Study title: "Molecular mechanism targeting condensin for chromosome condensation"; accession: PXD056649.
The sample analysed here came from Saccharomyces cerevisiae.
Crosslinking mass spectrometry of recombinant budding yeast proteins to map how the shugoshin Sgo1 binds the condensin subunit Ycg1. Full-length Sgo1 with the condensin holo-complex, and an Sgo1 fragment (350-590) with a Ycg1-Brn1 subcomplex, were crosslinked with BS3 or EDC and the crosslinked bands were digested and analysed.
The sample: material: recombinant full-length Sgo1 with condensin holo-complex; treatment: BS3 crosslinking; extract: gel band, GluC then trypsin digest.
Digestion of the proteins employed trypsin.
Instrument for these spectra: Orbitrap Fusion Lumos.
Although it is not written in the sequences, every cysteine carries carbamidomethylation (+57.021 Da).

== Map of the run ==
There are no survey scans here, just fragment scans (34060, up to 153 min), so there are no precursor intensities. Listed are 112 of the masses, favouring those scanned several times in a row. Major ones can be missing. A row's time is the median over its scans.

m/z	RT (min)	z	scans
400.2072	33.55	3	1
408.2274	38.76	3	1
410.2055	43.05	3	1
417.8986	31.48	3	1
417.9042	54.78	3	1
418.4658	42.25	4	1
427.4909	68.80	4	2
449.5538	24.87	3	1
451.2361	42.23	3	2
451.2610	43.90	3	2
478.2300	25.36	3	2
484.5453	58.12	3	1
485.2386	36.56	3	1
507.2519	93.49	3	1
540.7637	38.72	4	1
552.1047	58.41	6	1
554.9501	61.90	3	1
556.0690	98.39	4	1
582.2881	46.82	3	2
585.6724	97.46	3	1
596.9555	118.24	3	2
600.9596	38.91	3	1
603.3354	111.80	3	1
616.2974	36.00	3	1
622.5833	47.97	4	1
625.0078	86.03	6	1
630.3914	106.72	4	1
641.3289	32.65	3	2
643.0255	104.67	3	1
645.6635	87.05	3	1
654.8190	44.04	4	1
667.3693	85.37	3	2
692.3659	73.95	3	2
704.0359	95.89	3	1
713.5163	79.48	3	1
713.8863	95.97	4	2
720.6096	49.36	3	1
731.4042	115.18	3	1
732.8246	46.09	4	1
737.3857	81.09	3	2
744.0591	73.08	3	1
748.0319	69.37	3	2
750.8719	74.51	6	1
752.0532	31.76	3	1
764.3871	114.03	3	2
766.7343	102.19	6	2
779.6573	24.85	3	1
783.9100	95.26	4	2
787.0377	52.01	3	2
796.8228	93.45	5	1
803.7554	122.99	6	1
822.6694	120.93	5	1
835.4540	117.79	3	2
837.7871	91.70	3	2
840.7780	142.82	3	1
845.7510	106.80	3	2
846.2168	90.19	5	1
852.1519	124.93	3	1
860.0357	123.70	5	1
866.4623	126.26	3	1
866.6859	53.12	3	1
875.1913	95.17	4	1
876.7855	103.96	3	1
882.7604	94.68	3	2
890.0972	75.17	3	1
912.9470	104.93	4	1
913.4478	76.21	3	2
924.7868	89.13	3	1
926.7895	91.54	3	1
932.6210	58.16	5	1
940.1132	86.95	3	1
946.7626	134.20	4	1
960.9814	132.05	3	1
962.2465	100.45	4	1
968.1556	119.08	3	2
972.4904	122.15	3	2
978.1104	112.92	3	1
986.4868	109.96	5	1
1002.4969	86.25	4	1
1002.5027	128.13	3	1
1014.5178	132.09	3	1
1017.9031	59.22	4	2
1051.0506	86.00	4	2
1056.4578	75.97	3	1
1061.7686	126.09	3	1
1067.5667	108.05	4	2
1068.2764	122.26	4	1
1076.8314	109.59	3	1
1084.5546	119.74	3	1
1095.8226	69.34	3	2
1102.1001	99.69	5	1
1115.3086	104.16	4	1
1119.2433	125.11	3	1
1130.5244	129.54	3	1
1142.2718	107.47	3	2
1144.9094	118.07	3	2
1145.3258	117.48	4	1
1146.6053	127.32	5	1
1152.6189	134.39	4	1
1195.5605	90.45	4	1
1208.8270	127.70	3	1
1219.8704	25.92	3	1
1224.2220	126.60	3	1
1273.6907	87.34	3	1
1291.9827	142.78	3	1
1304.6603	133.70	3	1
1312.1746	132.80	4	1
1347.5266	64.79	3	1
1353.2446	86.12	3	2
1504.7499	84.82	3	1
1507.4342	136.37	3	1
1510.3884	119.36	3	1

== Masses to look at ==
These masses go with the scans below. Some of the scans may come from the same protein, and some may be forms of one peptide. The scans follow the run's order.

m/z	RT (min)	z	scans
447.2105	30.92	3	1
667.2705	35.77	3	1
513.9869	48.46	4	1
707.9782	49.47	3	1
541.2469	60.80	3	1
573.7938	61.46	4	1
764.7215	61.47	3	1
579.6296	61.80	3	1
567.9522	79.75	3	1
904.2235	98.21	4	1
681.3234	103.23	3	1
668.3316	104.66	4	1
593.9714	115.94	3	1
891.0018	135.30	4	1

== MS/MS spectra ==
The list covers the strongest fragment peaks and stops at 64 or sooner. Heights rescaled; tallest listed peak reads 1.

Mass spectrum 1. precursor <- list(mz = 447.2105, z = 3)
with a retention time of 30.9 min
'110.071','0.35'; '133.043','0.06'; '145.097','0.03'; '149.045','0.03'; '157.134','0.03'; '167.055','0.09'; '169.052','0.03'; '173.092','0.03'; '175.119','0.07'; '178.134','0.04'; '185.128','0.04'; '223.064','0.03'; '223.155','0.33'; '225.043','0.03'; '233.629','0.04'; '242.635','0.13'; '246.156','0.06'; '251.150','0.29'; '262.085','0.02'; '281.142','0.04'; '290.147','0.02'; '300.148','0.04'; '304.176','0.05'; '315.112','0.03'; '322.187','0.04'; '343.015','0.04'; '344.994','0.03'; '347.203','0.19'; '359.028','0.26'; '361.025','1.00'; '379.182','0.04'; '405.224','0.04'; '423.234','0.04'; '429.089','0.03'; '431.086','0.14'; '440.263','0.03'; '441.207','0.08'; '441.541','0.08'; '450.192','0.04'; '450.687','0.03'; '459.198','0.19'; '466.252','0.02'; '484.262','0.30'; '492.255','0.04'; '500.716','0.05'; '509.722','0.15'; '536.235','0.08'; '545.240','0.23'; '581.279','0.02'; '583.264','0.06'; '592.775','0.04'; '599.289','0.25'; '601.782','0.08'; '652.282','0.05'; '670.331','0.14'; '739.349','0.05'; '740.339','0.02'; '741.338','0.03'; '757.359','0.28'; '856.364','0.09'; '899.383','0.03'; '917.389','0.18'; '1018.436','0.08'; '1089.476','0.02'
Putative IDs: {"HLATCSADHTAR": "99%"}
Protein: Target of rapamycin complex subunit LST8 (LST8, P41318)
Peak annotations:
175.119  y1
246.156  y2
347.203  y3
484.262  y4
242.635  y4++
599.289  y5
300.148  y5++
670.331  y6
757.359  y7
379.182  y7++
917.389  y8
459.198  y8++
1018.436  y9
509.722  y9++
1089.476  y10
545.240  y10++
601.782  y11++
251.150  b2
322.187  b3
423.234  b4
583.264  b5
741.338  b7
856.364  b8
466.252  y4-H2O
233.629  y4-H2O++
581.279  y5-H2O
739.349  y7-H2O
899.383  y8-H2O
450.192  y8-H2O++
450.687  y8-NH3++
500.716  y9-H2O++
536.235  y10-H2O++
592.775  y11-H2O++
304.176  b3-H2O
405.224  b4-H2O
652.282  b6-H2O
223.155  a2
441.207  precursor-H2O+++
145.097  int AT-CO
157.134  int LA-CO
173.092  int AT
185.128  int LA
262.085  int TC
110.071  imm(H)
133.043  imm(C(cam))
441.541  precursor-H2O+++ 13C

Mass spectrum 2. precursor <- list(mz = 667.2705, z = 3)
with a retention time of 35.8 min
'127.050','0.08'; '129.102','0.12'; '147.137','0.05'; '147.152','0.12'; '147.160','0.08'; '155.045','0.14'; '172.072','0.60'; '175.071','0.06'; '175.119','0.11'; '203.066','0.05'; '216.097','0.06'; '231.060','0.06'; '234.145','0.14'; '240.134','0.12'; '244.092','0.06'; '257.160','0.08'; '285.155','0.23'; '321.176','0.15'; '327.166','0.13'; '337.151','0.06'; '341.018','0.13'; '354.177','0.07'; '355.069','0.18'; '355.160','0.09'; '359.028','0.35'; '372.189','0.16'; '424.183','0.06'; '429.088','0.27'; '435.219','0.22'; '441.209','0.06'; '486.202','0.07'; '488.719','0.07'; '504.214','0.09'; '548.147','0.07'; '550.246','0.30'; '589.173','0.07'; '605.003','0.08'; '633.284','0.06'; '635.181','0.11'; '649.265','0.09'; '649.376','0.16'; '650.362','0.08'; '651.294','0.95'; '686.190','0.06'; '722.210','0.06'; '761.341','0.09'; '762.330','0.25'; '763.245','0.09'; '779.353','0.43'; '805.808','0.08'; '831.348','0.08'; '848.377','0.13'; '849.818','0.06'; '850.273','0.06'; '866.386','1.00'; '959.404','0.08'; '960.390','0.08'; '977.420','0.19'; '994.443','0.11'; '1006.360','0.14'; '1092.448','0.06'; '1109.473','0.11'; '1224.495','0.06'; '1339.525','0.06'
Putative IDs: {"GNLSSSDDDDQSQTDNSSK": "99%"}
Protein: Uncharacterized RNA-binding protein YGR250C (YGR250C, P53316)
Peak annotations:
234.145  y2
321.176  y3
435.219  y4
550.246  y5
651.294  y6
779.353  y7
866.386  y8
994.443  y9
1109.473  y10
1224.495  y11
1339.525  y12
172.072  b2
285.155  b3
372.189  b4
1006.360  b10
129.102  y1-H2O
633.284  y6-H2O
761.341  y7-H2O
762.330  y7-NH3
848.377  y8-H2O
977.420  y9-NH3
488.719  y9-H2O++
1092.448  y10-NH3
805.808  y15-H2O++
849.818  y16-NH3++
155.045  b2-NH3
354.177  b4-H2O
355.160  b4-NH3
441.209  b5-H2O
257.160  a3
175.071  int SS
203.066  int SD
216.097  int QS
231.060  int DD
244.092  int DQ

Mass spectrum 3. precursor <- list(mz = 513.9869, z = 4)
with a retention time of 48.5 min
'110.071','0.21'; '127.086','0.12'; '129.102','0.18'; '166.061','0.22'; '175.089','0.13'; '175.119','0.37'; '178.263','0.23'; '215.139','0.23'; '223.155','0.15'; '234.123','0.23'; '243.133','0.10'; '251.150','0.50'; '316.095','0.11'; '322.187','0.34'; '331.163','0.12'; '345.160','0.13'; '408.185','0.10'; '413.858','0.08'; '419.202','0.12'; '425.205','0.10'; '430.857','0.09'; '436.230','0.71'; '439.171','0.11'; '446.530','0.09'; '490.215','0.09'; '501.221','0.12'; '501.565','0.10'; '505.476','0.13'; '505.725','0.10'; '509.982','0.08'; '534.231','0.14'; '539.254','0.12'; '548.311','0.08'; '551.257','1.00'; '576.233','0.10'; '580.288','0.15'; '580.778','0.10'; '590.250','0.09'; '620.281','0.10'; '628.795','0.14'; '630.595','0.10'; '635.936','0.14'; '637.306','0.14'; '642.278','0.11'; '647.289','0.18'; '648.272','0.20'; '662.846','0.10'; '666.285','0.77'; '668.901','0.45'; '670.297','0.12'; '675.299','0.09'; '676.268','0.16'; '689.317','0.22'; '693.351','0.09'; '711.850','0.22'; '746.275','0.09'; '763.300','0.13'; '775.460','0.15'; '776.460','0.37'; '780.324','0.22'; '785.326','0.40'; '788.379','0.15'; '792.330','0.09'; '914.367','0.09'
Putative IDs: {"IHWDHVKENNNDDNFR": "99%"}
Protein: Uncharacterized RNA-binding protein YGR250C (YGR250C, P53316)
Peak annotations:
175.119  y1
322.187  y2
436.230  y3
551.257  y4
666.285  y5
780.324  y6
501.221  y12+++
647.289  y15+++
251.150  b2
689.317  b5
345.160  b5++
788.379  b6
580.288  b9++
637.306  b10++
425.205  b10+++
501.565  b12+++
419.202  y3-NH3
534.231  y4-NH3
648.272  y5-H2O
763.300  y6-NH3
439.171  y7-NH3++
628.795  b10-NH3++
223.155  a2
576.233  int HWDH
110.071  imm(H)

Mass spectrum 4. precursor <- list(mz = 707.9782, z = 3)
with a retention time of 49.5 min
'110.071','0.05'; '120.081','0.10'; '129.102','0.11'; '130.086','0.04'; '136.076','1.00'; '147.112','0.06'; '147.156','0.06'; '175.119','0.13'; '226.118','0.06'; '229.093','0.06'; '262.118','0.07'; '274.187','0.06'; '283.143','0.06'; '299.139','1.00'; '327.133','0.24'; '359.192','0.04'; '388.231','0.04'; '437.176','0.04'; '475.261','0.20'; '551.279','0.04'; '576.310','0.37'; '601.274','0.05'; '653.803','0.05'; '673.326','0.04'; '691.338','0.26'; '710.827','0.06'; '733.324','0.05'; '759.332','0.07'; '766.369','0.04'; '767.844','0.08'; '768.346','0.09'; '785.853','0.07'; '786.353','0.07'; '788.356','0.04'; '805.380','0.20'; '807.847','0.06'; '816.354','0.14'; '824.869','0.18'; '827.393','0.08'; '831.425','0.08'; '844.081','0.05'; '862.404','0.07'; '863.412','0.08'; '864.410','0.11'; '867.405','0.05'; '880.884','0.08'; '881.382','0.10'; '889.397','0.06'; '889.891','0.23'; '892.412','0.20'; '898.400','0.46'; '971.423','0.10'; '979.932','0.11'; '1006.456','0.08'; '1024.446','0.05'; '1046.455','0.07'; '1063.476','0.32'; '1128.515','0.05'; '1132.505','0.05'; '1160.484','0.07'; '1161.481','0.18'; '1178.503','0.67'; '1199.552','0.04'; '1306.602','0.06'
Putative IDs: {"YYFNNNKN[Deamidated]GNSNDTSNVR": "99%"}
Protein: Uncharacterized RNA-binding protein YGR250C (YGR250C, P53316)
Peak annotations:
175.119  y1
274.187  y2
388.231  y3
475.261  y4
576.310  y5
691.338  y6
805.380  y7
892.412  y8
1006.456  y9
1063.476  y10
1178.503  y11
1306.602  y12
653.803  y12++
710.827  y13++
767.844  y14++
824.869  y15++
898.400  y16++
979.932  y17++
327.133  b2
673.326  y6-H2O
788.356  y7-NH3
1046.455  y10-NH3
1160.484  y11-H2O
1161.481  y11-NH3
759.332  y14-NH3++
816.354  y15-NH3++
889.397  y16-H2O++
889.891  y16-NH3++
971.423  y17-NH3++
299.139  a2
229.093  int NN
262.118  int FN
120.081  imm(F)
136.076  imm(Y)
768.346  y14++ 13C

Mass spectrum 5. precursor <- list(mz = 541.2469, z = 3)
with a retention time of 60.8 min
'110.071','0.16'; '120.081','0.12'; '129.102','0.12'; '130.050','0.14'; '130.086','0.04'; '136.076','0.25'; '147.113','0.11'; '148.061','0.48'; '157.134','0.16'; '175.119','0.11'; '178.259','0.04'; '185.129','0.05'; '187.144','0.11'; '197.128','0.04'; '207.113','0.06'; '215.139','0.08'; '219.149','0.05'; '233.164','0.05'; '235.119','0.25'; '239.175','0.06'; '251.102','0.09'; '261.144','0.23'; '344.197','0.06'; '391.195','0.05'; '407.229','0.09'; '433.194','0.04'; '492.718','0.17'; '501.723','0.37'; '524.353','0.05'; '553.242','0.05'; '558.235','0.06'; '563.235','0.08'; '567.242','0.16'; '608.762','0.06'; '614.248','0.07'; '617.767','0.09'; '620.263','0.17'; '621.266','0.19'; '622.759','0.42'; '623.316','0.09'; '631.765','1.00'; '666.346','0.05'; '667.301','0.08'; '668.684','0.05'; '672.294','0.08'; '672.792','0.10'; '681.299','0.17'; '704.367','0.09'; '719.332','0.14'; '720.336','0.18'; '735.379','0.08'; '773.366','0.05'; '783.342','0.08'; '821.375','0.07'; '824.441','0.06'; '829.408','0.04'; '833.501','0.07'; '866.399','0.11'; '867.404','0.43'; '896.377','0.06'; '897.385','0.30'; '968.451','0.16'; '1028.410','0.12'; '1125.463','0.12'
Putative IDs: {"HPSISNHNDMEVLE": "99%"}
Protein: Uncharacterized RNA-binding protein YGR250C (YGR250C, P53316)
Peak annotations:
148.061  y1
261.144  y2
235.119  b2
773.366  b7
501.723  b9++
567.242  b10++
631.765  b11++
681.299  b12++
130.050  y1-H2O
492.718  b9-H2O++
558.235  b10-H2O++
622.759  b11-H2O++
672.294  b12-H2O++
672.792  b12-NH3++
110.071  imm(H)

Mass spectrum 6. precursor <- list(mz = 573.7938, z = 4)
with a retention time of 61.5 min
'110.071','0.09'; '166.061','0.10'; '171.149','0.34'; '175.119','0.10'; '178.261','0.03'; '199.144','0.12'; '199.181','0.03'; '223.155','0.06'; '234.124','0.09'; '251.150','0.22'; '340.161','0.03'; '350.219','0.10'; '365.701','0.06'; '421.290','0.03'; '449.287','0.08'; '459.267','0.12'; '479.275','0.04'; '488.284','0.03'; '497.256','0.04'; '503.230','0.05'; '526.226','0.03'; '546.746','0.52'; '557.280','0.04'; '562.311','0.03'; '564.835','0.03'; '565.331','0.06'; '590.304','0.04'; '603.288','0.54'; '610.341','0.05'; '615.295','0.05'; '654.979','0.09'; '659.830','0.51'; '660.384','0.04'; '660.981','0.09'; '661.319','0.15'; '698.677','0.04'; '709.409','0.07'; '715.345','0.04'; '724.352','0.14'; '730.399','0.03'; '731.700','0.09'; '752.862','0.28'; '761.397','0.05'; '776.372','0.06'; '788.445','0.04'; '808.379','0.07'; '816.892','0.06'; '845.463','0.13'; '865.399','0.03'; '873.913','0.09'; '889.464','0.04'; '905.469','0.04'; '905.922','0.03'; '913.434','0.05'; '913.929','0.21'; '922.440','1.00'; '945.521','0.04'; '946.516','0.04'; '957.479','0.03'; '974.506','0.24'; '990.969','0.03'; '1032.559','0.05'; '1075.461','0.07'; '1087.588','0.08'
Putative IDs: {"VVIHPNQGELISCDRDGNIR": "99%"}
Protein: Target of rapamycin complex subunit LST8 (LST8, P41318)
Peak annotations:
175.119  y1
459.267  y4
730.399  y6
365.701  y6++
503.230  y8++
546.746  y9++
603.288  y10++
659.830  y11++
724.352  y12++
752.862  y13++
816.892  y14++
873.913  y15++
922.440  y16++
615.295  y16+++
990.969  y17++
660.981  y17+++
698.677  y18+++
731.700  y19+++
199.144  b2
449.287  b4
660.384  b6
788.445  b7
845.463  b8
974.506  b9
1087.588  b10
1075.461  y9-NH3
715.345  y12-H2O++
808.379  y14-NH3++
865.399  y15-NH3++
913.434  y16-H2O++
913.929  y16-NH3++
957.479  b9-NH3
171.149  a2
421.290  a4
946.516  a9
223.155  int IH-CO
251.150  int IH
340.161  int PNQ
350.219  int VIH
526.226  int PNQGE
110.071  imm(H)
661.319  y17+++ 13C

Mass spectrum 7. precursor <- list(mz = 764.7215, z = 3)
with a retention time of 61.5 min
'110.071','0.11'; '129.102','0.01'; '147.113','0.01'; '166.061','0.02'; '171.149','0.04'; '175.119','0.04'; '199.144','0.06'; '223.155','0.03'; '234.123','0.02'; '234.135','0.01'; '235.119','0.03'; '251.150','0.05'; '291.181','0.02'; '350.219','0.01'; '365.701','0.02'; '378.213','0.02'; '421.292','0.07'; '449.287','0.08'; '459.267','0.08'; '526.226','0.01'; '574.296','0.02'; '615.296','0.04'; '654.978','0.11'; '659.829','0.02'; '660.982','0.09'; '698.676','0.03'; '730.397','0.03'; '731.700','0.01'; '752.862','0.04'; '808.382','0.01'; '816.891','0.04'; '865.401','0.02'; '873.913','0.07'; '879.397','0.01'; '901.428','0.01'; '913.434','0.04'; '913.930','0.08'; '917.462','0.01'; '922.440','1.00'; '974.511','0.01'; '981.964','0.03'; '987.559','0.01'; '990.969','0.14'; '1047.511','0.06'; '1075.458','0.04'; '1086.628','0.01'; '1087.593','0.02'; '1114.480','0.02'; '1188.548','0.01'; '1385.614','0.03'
The same neutral mass as scan 6, at another charge and at about the same time. Shared peaks include that scan's y13++, y14++, y15++, y16++, y17++, y17+++, y18+++ and y19+++.
Putative IDs: {"VVIHPNQGELISCDRDGNIR": "99%"}
Protein: Target of rapamycin complex subunit LST8 (LST8, P41318)
Peak annotations:
175.119  y1
459.267  y4
574.296  y5
730.397  y6
365.701  y6++
659.829  y11++
752.862  y13++
816.891  y14++
873.913  y15++
922.440  y16++
990.969  y17++
660.982  y17+++
1047.511  y18++
698.676  y18+++
731.700  y19+++
199.144  b2
449.287  b4
974.511  b9
1087.593  b10
1075.458  y9-NH3
1188.548  y10-NH3
808.382  y14-NH3++
865.401  y15-NH3++
913.434  y16-H2O++
913.930  y16-NH3++
981.964  y17-H2O++
171.149  a2
421.292  a4
223.155  int IH-CO
235.119  int HP
251.150  int IH
350.219  int VIH
526.226  int PNQGE
110.071  imm(H)

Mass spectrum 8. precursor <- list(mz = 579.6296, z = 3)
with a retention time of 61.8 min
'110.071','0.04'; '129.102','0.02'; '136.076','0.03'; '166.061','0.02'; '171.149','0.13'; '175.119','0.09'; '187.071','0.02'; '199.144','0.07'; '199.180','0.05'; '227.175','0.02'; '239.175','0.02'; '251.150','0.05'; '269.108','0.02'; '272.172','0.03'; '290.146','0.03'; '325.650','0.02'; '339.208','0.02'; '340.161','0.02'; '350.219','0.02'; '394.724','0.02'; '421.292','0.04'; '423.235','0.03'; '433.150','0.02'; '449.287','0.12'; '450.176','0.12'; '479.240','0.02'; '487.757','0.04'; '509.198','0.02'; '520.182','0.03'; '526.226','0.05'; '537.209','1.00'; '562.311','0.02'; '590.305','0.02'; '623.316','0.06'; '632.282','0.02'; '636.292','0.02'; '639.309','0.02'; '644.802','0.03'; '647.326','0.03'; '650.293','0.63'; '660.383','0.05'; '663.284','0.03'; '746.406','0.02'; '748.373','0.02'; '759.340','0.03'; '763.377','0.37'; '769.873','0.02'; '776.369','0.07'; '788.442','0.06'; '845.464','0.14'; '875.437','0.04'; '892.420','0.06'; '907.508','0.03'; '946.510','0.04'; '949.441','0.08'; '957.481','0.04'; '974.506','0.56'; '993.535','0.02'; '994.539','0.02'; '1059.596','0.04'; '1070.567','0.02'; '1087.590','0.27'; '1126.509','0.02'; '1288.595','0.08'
Against scan 7, this peptide measures about 555.28 Da lighter. Recurring here: scan 7's b2, b4, b9, b10 and y1. Moved by the same mass, divided by the ion's charge: that scan's y16++ to 644.802 (y11++ here), y18++ to 769.873 (y13++ here).
Putative IDs: {"VVIHPNQGELISCDR": "99%"}
Protein: Target of rapamycin complex subunit LST8 (LST8, P41318)
Peak annotations:
175.119  y1
290.146  y2
450.176  y3
537.209  y4
269.108  y4++
650.293  y5
325.650  y5++
763.377  y6
892.420  y7
949.441  y8
1288.595  y11
644.802  y11++
769.873  y13++
199.144  b2
449.287  b4
660.383  b6
788.442  b7
394.724  b7++
845.464  b8
423.235  b8++
974.506  b9
487.757  b9++
1087.590  b10
433.150  y3-NH3
520.182  y4-NH3
632.282  y5-H2O
636.292  y11-NH3++
957.481  b9-NH3
479.240  b9-NH3++
1070.567  b10-NH3
171.149  a2
421.292  a4
946.510  a9
1059.596  a10
187.071  int GE
199.180  int LI-CO
227.175  int LI
251.150  int IH
340.161  int PNQ
350.219  int VIH
526.226  int PNQGE
639.309  int PNQGEL
110.071  imm(H)

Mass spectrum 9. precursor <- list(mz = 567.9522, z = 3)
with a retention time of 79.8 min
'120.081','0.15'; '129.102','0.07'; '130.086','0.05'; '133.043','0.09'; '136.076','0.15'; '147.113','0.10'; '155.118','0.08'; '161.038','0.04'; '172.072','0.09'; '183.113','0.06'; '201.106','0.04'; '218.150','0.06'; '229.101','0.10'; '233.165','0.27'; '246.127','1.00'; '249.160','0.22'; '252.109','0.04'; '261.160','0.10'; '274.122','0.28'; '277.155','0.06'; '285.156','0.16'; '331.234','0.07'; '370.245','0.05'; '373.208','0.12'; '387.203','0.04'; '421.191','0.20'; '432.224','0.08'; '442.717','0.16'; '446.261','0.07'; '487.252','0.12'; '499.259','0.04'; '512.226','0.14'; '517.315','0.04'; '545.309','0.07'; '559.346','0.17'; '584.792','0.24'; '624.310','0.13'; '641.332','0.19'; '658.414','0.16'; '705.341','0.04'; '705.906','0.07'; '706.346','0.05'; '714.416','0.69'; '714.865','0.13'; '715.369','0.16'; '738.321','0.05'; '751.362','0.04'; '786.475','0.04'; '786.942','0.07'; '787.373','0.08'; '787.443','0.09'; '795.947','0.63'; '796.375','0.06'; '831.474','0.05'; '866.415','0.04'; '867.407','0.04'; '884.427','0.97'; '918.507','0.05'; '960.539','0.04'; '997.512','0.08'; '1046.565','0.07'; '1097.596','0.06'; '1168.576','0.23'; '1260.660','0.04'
Putative IDs: {"CLFIGNLPYHNPEK": "99%"}
Protein: Uncharacterized RNA-binding protein YGR250C (YGR250C, P53316)
Peak annotations:
147.113  y1
373.208  y3
487.252  y4
624.310  y5
787.373  y6
884.427  y7
442.717  y7++
997.512  y8
499.259  y8++
1168.576  y10
584.792  y10++
641.332  y11++
714.865  y12++
274.122  b2
421.191  b3
705.341  b6
129.102  y1-H2O
130.086  y1-NH3
866.415  y7-H2O
867.407  y7-NH3
133.043  a1
246.127  a2
172.072  int GN
233.165  int LF-CO
252.109  int HN
261.160  int LF
285.156  int IGN
432.224  int FIGN
512.226  int PYHN
738.321  int PYHNPE
120.081  imm(F)
136.076  imm(Y)
715.369  y12++ 13C
Probable co-eluting peptide: IYTRPISSQVLDLAK, charge 3, m/z 568.66; its peaks: y2 218.150, b2 277.155, y3 331.234, y4 446.261, y5 559.346, y6 658.414, y7 786.475, b7 831.474, b8 918.507, y9 960.539, b9 1046.565

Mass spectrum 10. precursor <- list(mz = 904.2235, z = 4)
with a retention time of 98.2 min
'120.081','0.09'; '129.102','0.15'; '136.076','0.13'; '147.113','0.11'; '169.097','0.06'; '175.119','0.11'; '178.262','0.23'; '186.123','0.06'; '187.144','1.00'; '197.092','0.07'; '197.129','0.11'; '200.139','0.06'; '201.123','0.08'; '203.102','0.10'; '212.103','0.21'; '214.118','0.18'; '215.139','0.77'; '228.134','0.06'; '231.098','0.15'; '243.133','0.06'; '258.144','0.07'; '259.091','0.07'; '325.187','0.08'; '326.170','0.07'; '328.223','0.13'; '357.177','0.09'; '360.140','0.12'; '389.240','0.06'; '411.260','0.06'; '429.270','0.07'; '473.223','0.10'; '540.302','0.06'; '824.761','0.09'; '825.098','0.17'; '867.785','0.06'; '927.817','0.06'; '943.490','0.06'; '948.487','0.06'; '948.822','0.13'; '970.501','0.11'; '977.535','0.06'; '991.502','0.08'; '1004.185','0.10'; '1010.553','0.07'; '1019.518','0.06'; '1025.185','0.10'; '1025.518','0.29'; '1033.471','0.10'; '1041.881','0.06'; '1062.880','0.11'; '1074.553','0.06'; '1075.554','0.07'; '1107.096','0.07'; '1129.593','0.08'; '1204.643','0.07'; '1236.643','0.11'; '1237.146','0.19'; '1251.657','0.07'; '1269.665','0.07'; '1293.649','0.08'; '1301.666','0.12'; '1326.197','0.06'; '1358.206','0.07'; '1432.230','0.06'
Putative IDs: unassigned

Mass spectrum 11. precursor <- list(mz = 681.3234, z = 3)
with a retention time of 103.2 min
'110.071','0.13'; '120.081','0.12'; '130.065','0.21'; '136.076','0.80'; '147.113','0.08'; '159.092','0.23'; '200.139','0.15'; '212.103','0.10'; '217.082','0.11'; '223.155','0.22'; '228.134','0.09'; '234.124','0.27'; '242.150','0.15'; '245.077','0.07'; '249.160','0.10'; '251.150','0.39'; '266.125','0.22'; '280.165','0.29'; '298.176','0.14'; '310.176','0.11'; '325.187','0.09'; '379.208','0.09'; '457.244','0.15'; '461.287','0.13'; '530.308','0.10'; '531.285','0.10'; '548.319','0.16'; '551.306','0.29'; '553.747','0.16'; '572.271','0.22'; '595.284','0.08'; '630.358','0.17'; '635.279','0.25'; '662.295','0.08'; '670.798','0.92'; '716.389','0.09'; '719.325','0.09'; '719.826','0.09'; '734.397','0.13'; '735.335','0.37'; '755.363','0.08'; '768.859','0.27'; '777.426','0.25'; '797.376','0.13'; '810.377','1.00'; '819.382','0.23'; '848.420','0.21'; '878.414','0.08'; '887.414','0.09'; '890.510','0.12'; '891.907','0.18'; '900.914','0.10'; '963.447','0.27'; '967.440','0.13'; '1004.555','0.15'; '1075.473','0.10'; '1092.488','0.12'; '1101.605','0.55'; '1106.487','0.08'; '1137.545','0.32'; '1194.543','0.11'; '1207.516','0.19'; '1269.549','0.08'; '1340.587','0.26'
Putative IDs: {"HIPLSWTDEDLYDFYK": "99%"}
Protein: Uncharacterized RNA-binding protein YGR250C (YGR250C, P53316)
Peak annotations:
147.113  y1
310.176  y2
457.244  y3
572.271  y4
735.335  y5
848.420  y6
963.447  y7
1092.488  y8
1207.516  y9
251.150  b2
461.287  b4
548.319  b5
734.397  b6
1194.543  b10
530.308  b5-H2O
716.389  b6-H2O
223.155  a2
280.165  int PLS-H2O
298.176  int PLS
110.071  imm(H)
120.081  imm(F)
136.076  imm(Y)
159.092  imm(W)

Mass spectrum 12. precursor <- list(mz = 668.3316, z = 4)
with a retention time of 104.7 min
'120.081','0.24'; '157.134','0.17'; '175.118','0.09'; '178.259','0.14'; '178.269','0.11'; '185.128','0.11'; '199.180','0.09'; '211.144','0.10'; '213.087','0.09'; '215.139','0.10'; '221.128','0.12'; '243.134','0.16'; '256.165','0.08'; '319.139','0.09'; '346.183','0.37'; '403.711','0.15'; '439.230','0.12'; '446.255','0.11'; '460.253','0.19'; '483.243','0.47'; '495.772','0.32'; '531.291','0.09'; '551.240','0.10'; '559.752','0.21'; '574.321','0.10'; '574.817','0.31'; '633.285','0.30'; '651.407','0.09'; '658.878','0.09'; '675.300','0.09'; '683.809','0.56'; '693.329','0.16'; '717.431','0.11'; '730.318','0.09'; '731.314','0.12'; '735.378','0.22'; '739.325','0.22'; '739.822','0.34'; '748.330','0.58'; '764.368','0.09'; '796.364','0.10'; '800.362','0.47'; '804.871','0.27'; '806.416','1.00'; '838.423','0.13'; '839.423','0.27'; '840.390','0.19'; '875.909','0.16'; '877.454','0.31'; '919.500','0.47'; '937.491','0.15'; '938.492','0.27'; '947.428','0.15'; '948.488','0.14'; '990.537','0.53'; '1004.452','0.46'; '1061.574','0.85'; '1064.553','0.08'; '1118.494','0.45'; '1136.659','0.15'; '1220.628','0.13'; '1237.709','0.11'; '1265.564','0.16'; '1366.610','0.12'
Putative IDs: {"LINHEQALAAIETFNGFMWHGNR selected as M+1": "99%"}
Protein: Uncharacterized RNA-binding protein YGR250C (YGR250C, P53316)
Peak annotations:
175.118  y1
346.183  y3
483.243  y4
800.362  y6
947.428  y7
1004.452  y8
1118.494  y9
559.752  y9++
1265.564  y10
633.285  y10++
1366.610  y11
683.809  y11++
748.330  y12++
804.871  y13++
840.390  y14++
875.909  y15++
735.378  b6
806.416  b7
403.711  b7++
919.500  b8
460.253  b8++
990.537  b9
495.772  b9++
1061.574  b10
531.291  b10++
551.240  y9-NH3++
675.300  y11-NH3++
739.325  y12-H2O++
739.822  y12-NH3++
796.364  y13-NH3++
199.180  a2
157.134  int AL-CO
185.128  int AL
215.139  int IE-CO
243.134  int IE
256.165  int ALA
319.139  int FNG
120.081  imm(F)

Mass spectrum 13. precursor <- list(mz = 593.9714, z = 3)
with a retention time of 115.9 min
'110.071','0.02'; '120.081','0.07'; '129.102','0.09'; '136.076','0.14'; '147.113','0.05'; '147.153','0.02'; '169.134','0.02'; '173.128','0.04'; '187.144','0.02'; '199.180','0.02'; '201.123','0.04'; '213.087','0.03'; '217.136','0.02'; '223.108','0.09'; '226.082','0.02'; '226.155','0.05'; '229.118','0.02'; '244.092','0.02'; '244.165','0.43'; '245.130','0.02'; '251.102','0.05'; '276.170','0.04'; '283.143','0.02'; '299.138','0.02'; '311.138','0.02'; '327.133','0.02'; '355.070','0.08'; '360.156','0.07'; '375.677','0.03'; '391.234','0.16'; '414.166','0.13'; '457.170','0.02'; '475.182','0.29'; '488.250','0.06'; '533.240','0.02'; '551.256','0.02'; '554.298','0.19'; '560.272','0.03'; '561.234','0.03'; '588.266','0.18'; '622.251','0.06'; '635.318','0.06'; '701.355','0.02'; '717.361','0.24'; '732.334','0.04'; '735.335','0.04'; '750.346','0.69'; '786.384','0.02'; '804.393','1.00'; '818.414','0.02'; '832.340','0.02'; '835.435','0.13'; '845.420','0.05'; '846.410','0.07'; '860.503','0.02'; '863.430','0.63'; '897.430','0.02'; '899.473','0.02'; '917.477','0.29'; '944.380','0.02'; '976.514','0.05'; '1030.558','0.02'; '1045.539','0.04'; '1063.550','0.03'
Putative IDs: {"KFPDFDIISYYFPK": "99%"}
Protein: Uncharacterized RNA-binding protein YGR250C (YGR250C, P53316)
Peak annotations:
147.113  y1
244.165  y2
391.234  y3
554.298  y4
717.361  y5
804.393  y6
917.477  y7
1030.558  y8
276.170  b2
488.250  b4
635.318  b5
750.346  b6
375.677  b6++
863.430  b7
976.514  b8
1063.550  b9
129.102  y1-H2O
226.155  y2-H2O
786.384  y6-H2O
899.473  y7-H2O
732.334  b6-H2O
845.420  b7-H2O
846.410  b7-NH3
1045.539  b9-H2O
835.435  a7
173.128  int IS-CO
201.123  int IS
213.087  int PD
223.108  int SY-CO
229.118  int DI
245.130  int FP
251.102  int SY
283.143  int YF-CO
299.138  int YY-CO
311.138  int YF
327.133  int YY
360.156  int FPD
414.166  int SYY
475.182  int PDFD
561.234  int SYYF
588.266  int PDFDI
701.355  int PDFDII
120.081  imm(F)
136.076  imm(Y)

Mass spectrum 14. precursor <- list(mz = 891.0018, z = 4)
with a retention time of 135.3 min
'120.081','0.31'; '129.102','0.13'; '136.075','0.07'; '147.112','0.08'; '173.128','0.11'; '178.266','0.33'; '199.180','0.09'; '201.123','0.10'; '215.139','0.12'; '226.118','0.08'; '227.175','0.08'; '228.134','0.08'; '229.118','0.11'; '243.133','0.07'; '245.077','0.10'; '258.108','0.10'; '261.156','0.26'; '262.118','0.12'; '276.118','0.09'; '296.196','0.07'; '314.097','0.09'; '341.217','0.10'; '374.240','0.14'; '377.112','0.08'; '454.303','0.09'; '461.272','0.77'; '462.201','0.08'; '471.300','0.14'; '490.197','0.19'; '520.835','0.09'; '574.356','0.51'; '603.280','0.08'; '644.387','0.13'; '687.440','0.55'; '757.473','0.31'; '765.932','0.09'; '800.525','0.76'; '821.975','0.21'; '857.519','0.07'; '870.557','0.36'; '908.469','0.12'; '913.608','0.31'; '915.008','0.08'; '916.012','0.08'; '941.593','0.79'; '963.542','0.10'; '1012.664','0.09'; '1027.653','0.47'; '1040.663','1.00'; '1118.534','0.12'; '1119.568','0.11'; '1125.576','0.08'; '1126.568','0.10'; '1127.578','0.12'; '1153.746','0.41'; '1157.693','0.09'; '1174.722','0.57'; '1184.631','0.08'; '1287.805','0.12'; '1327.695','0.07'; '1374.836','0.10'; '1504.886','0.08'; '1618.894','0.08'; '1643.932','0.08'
Putative IDs: no confident match

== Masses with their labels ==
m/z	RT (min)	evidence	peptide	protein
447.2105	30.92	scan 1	HLATCSADHTAR	LST8
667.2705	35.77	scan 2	GNLSSSDDDDQSQTDNSSK	YGR250C
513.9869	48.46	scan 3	IHWDHVKENNNDDNFR	YGR250C
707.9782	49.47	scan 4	YYFNNNKN[Deamidated]GNSNDTSNVR	YGR250C
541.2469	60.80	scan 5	HPSISNHNDMEVLE	YGR250C
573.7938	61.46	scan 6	VVIHPNQGELISCDRDGNIR	LST8
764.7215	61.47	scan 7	VVIHPNQGELISCDRDGNIR	LST8
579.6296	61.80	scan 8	VVIHPNQGELISCDR	LST8
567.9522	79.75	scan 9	CLFIGNLPYHNPEK	YGR250C
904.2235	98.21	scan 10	unassigned	-
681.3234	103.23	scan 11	HIPLSWTDEDLYDFYK	YGR250C
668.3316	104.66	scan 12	LINHEQALAAIETFNGFMWHGNR selected as M+1	YGR250C
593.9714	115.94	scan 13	KFPDFDIISYYFPK	YGR250C
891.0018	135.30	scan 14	unassigned	-

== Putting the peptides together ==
- Scans 1, 6, 7 and 8: 3 peptides of Target of rapamycin complex subunit LST8 (LST8, P41318). These scans cover residues 122-141 and 221-232 of its 303 residues.
- Scans 2, 3, 4, 5, 9, 11, 12 and 13: 8 peptides of Uncharacterized RNA-binding protein YGR250C (YGR250C, P53316). These scans cover residues 280-309, 330-343, 388-410, 431-444, 461-478, 546-561 and 640-658 of its 781 residues.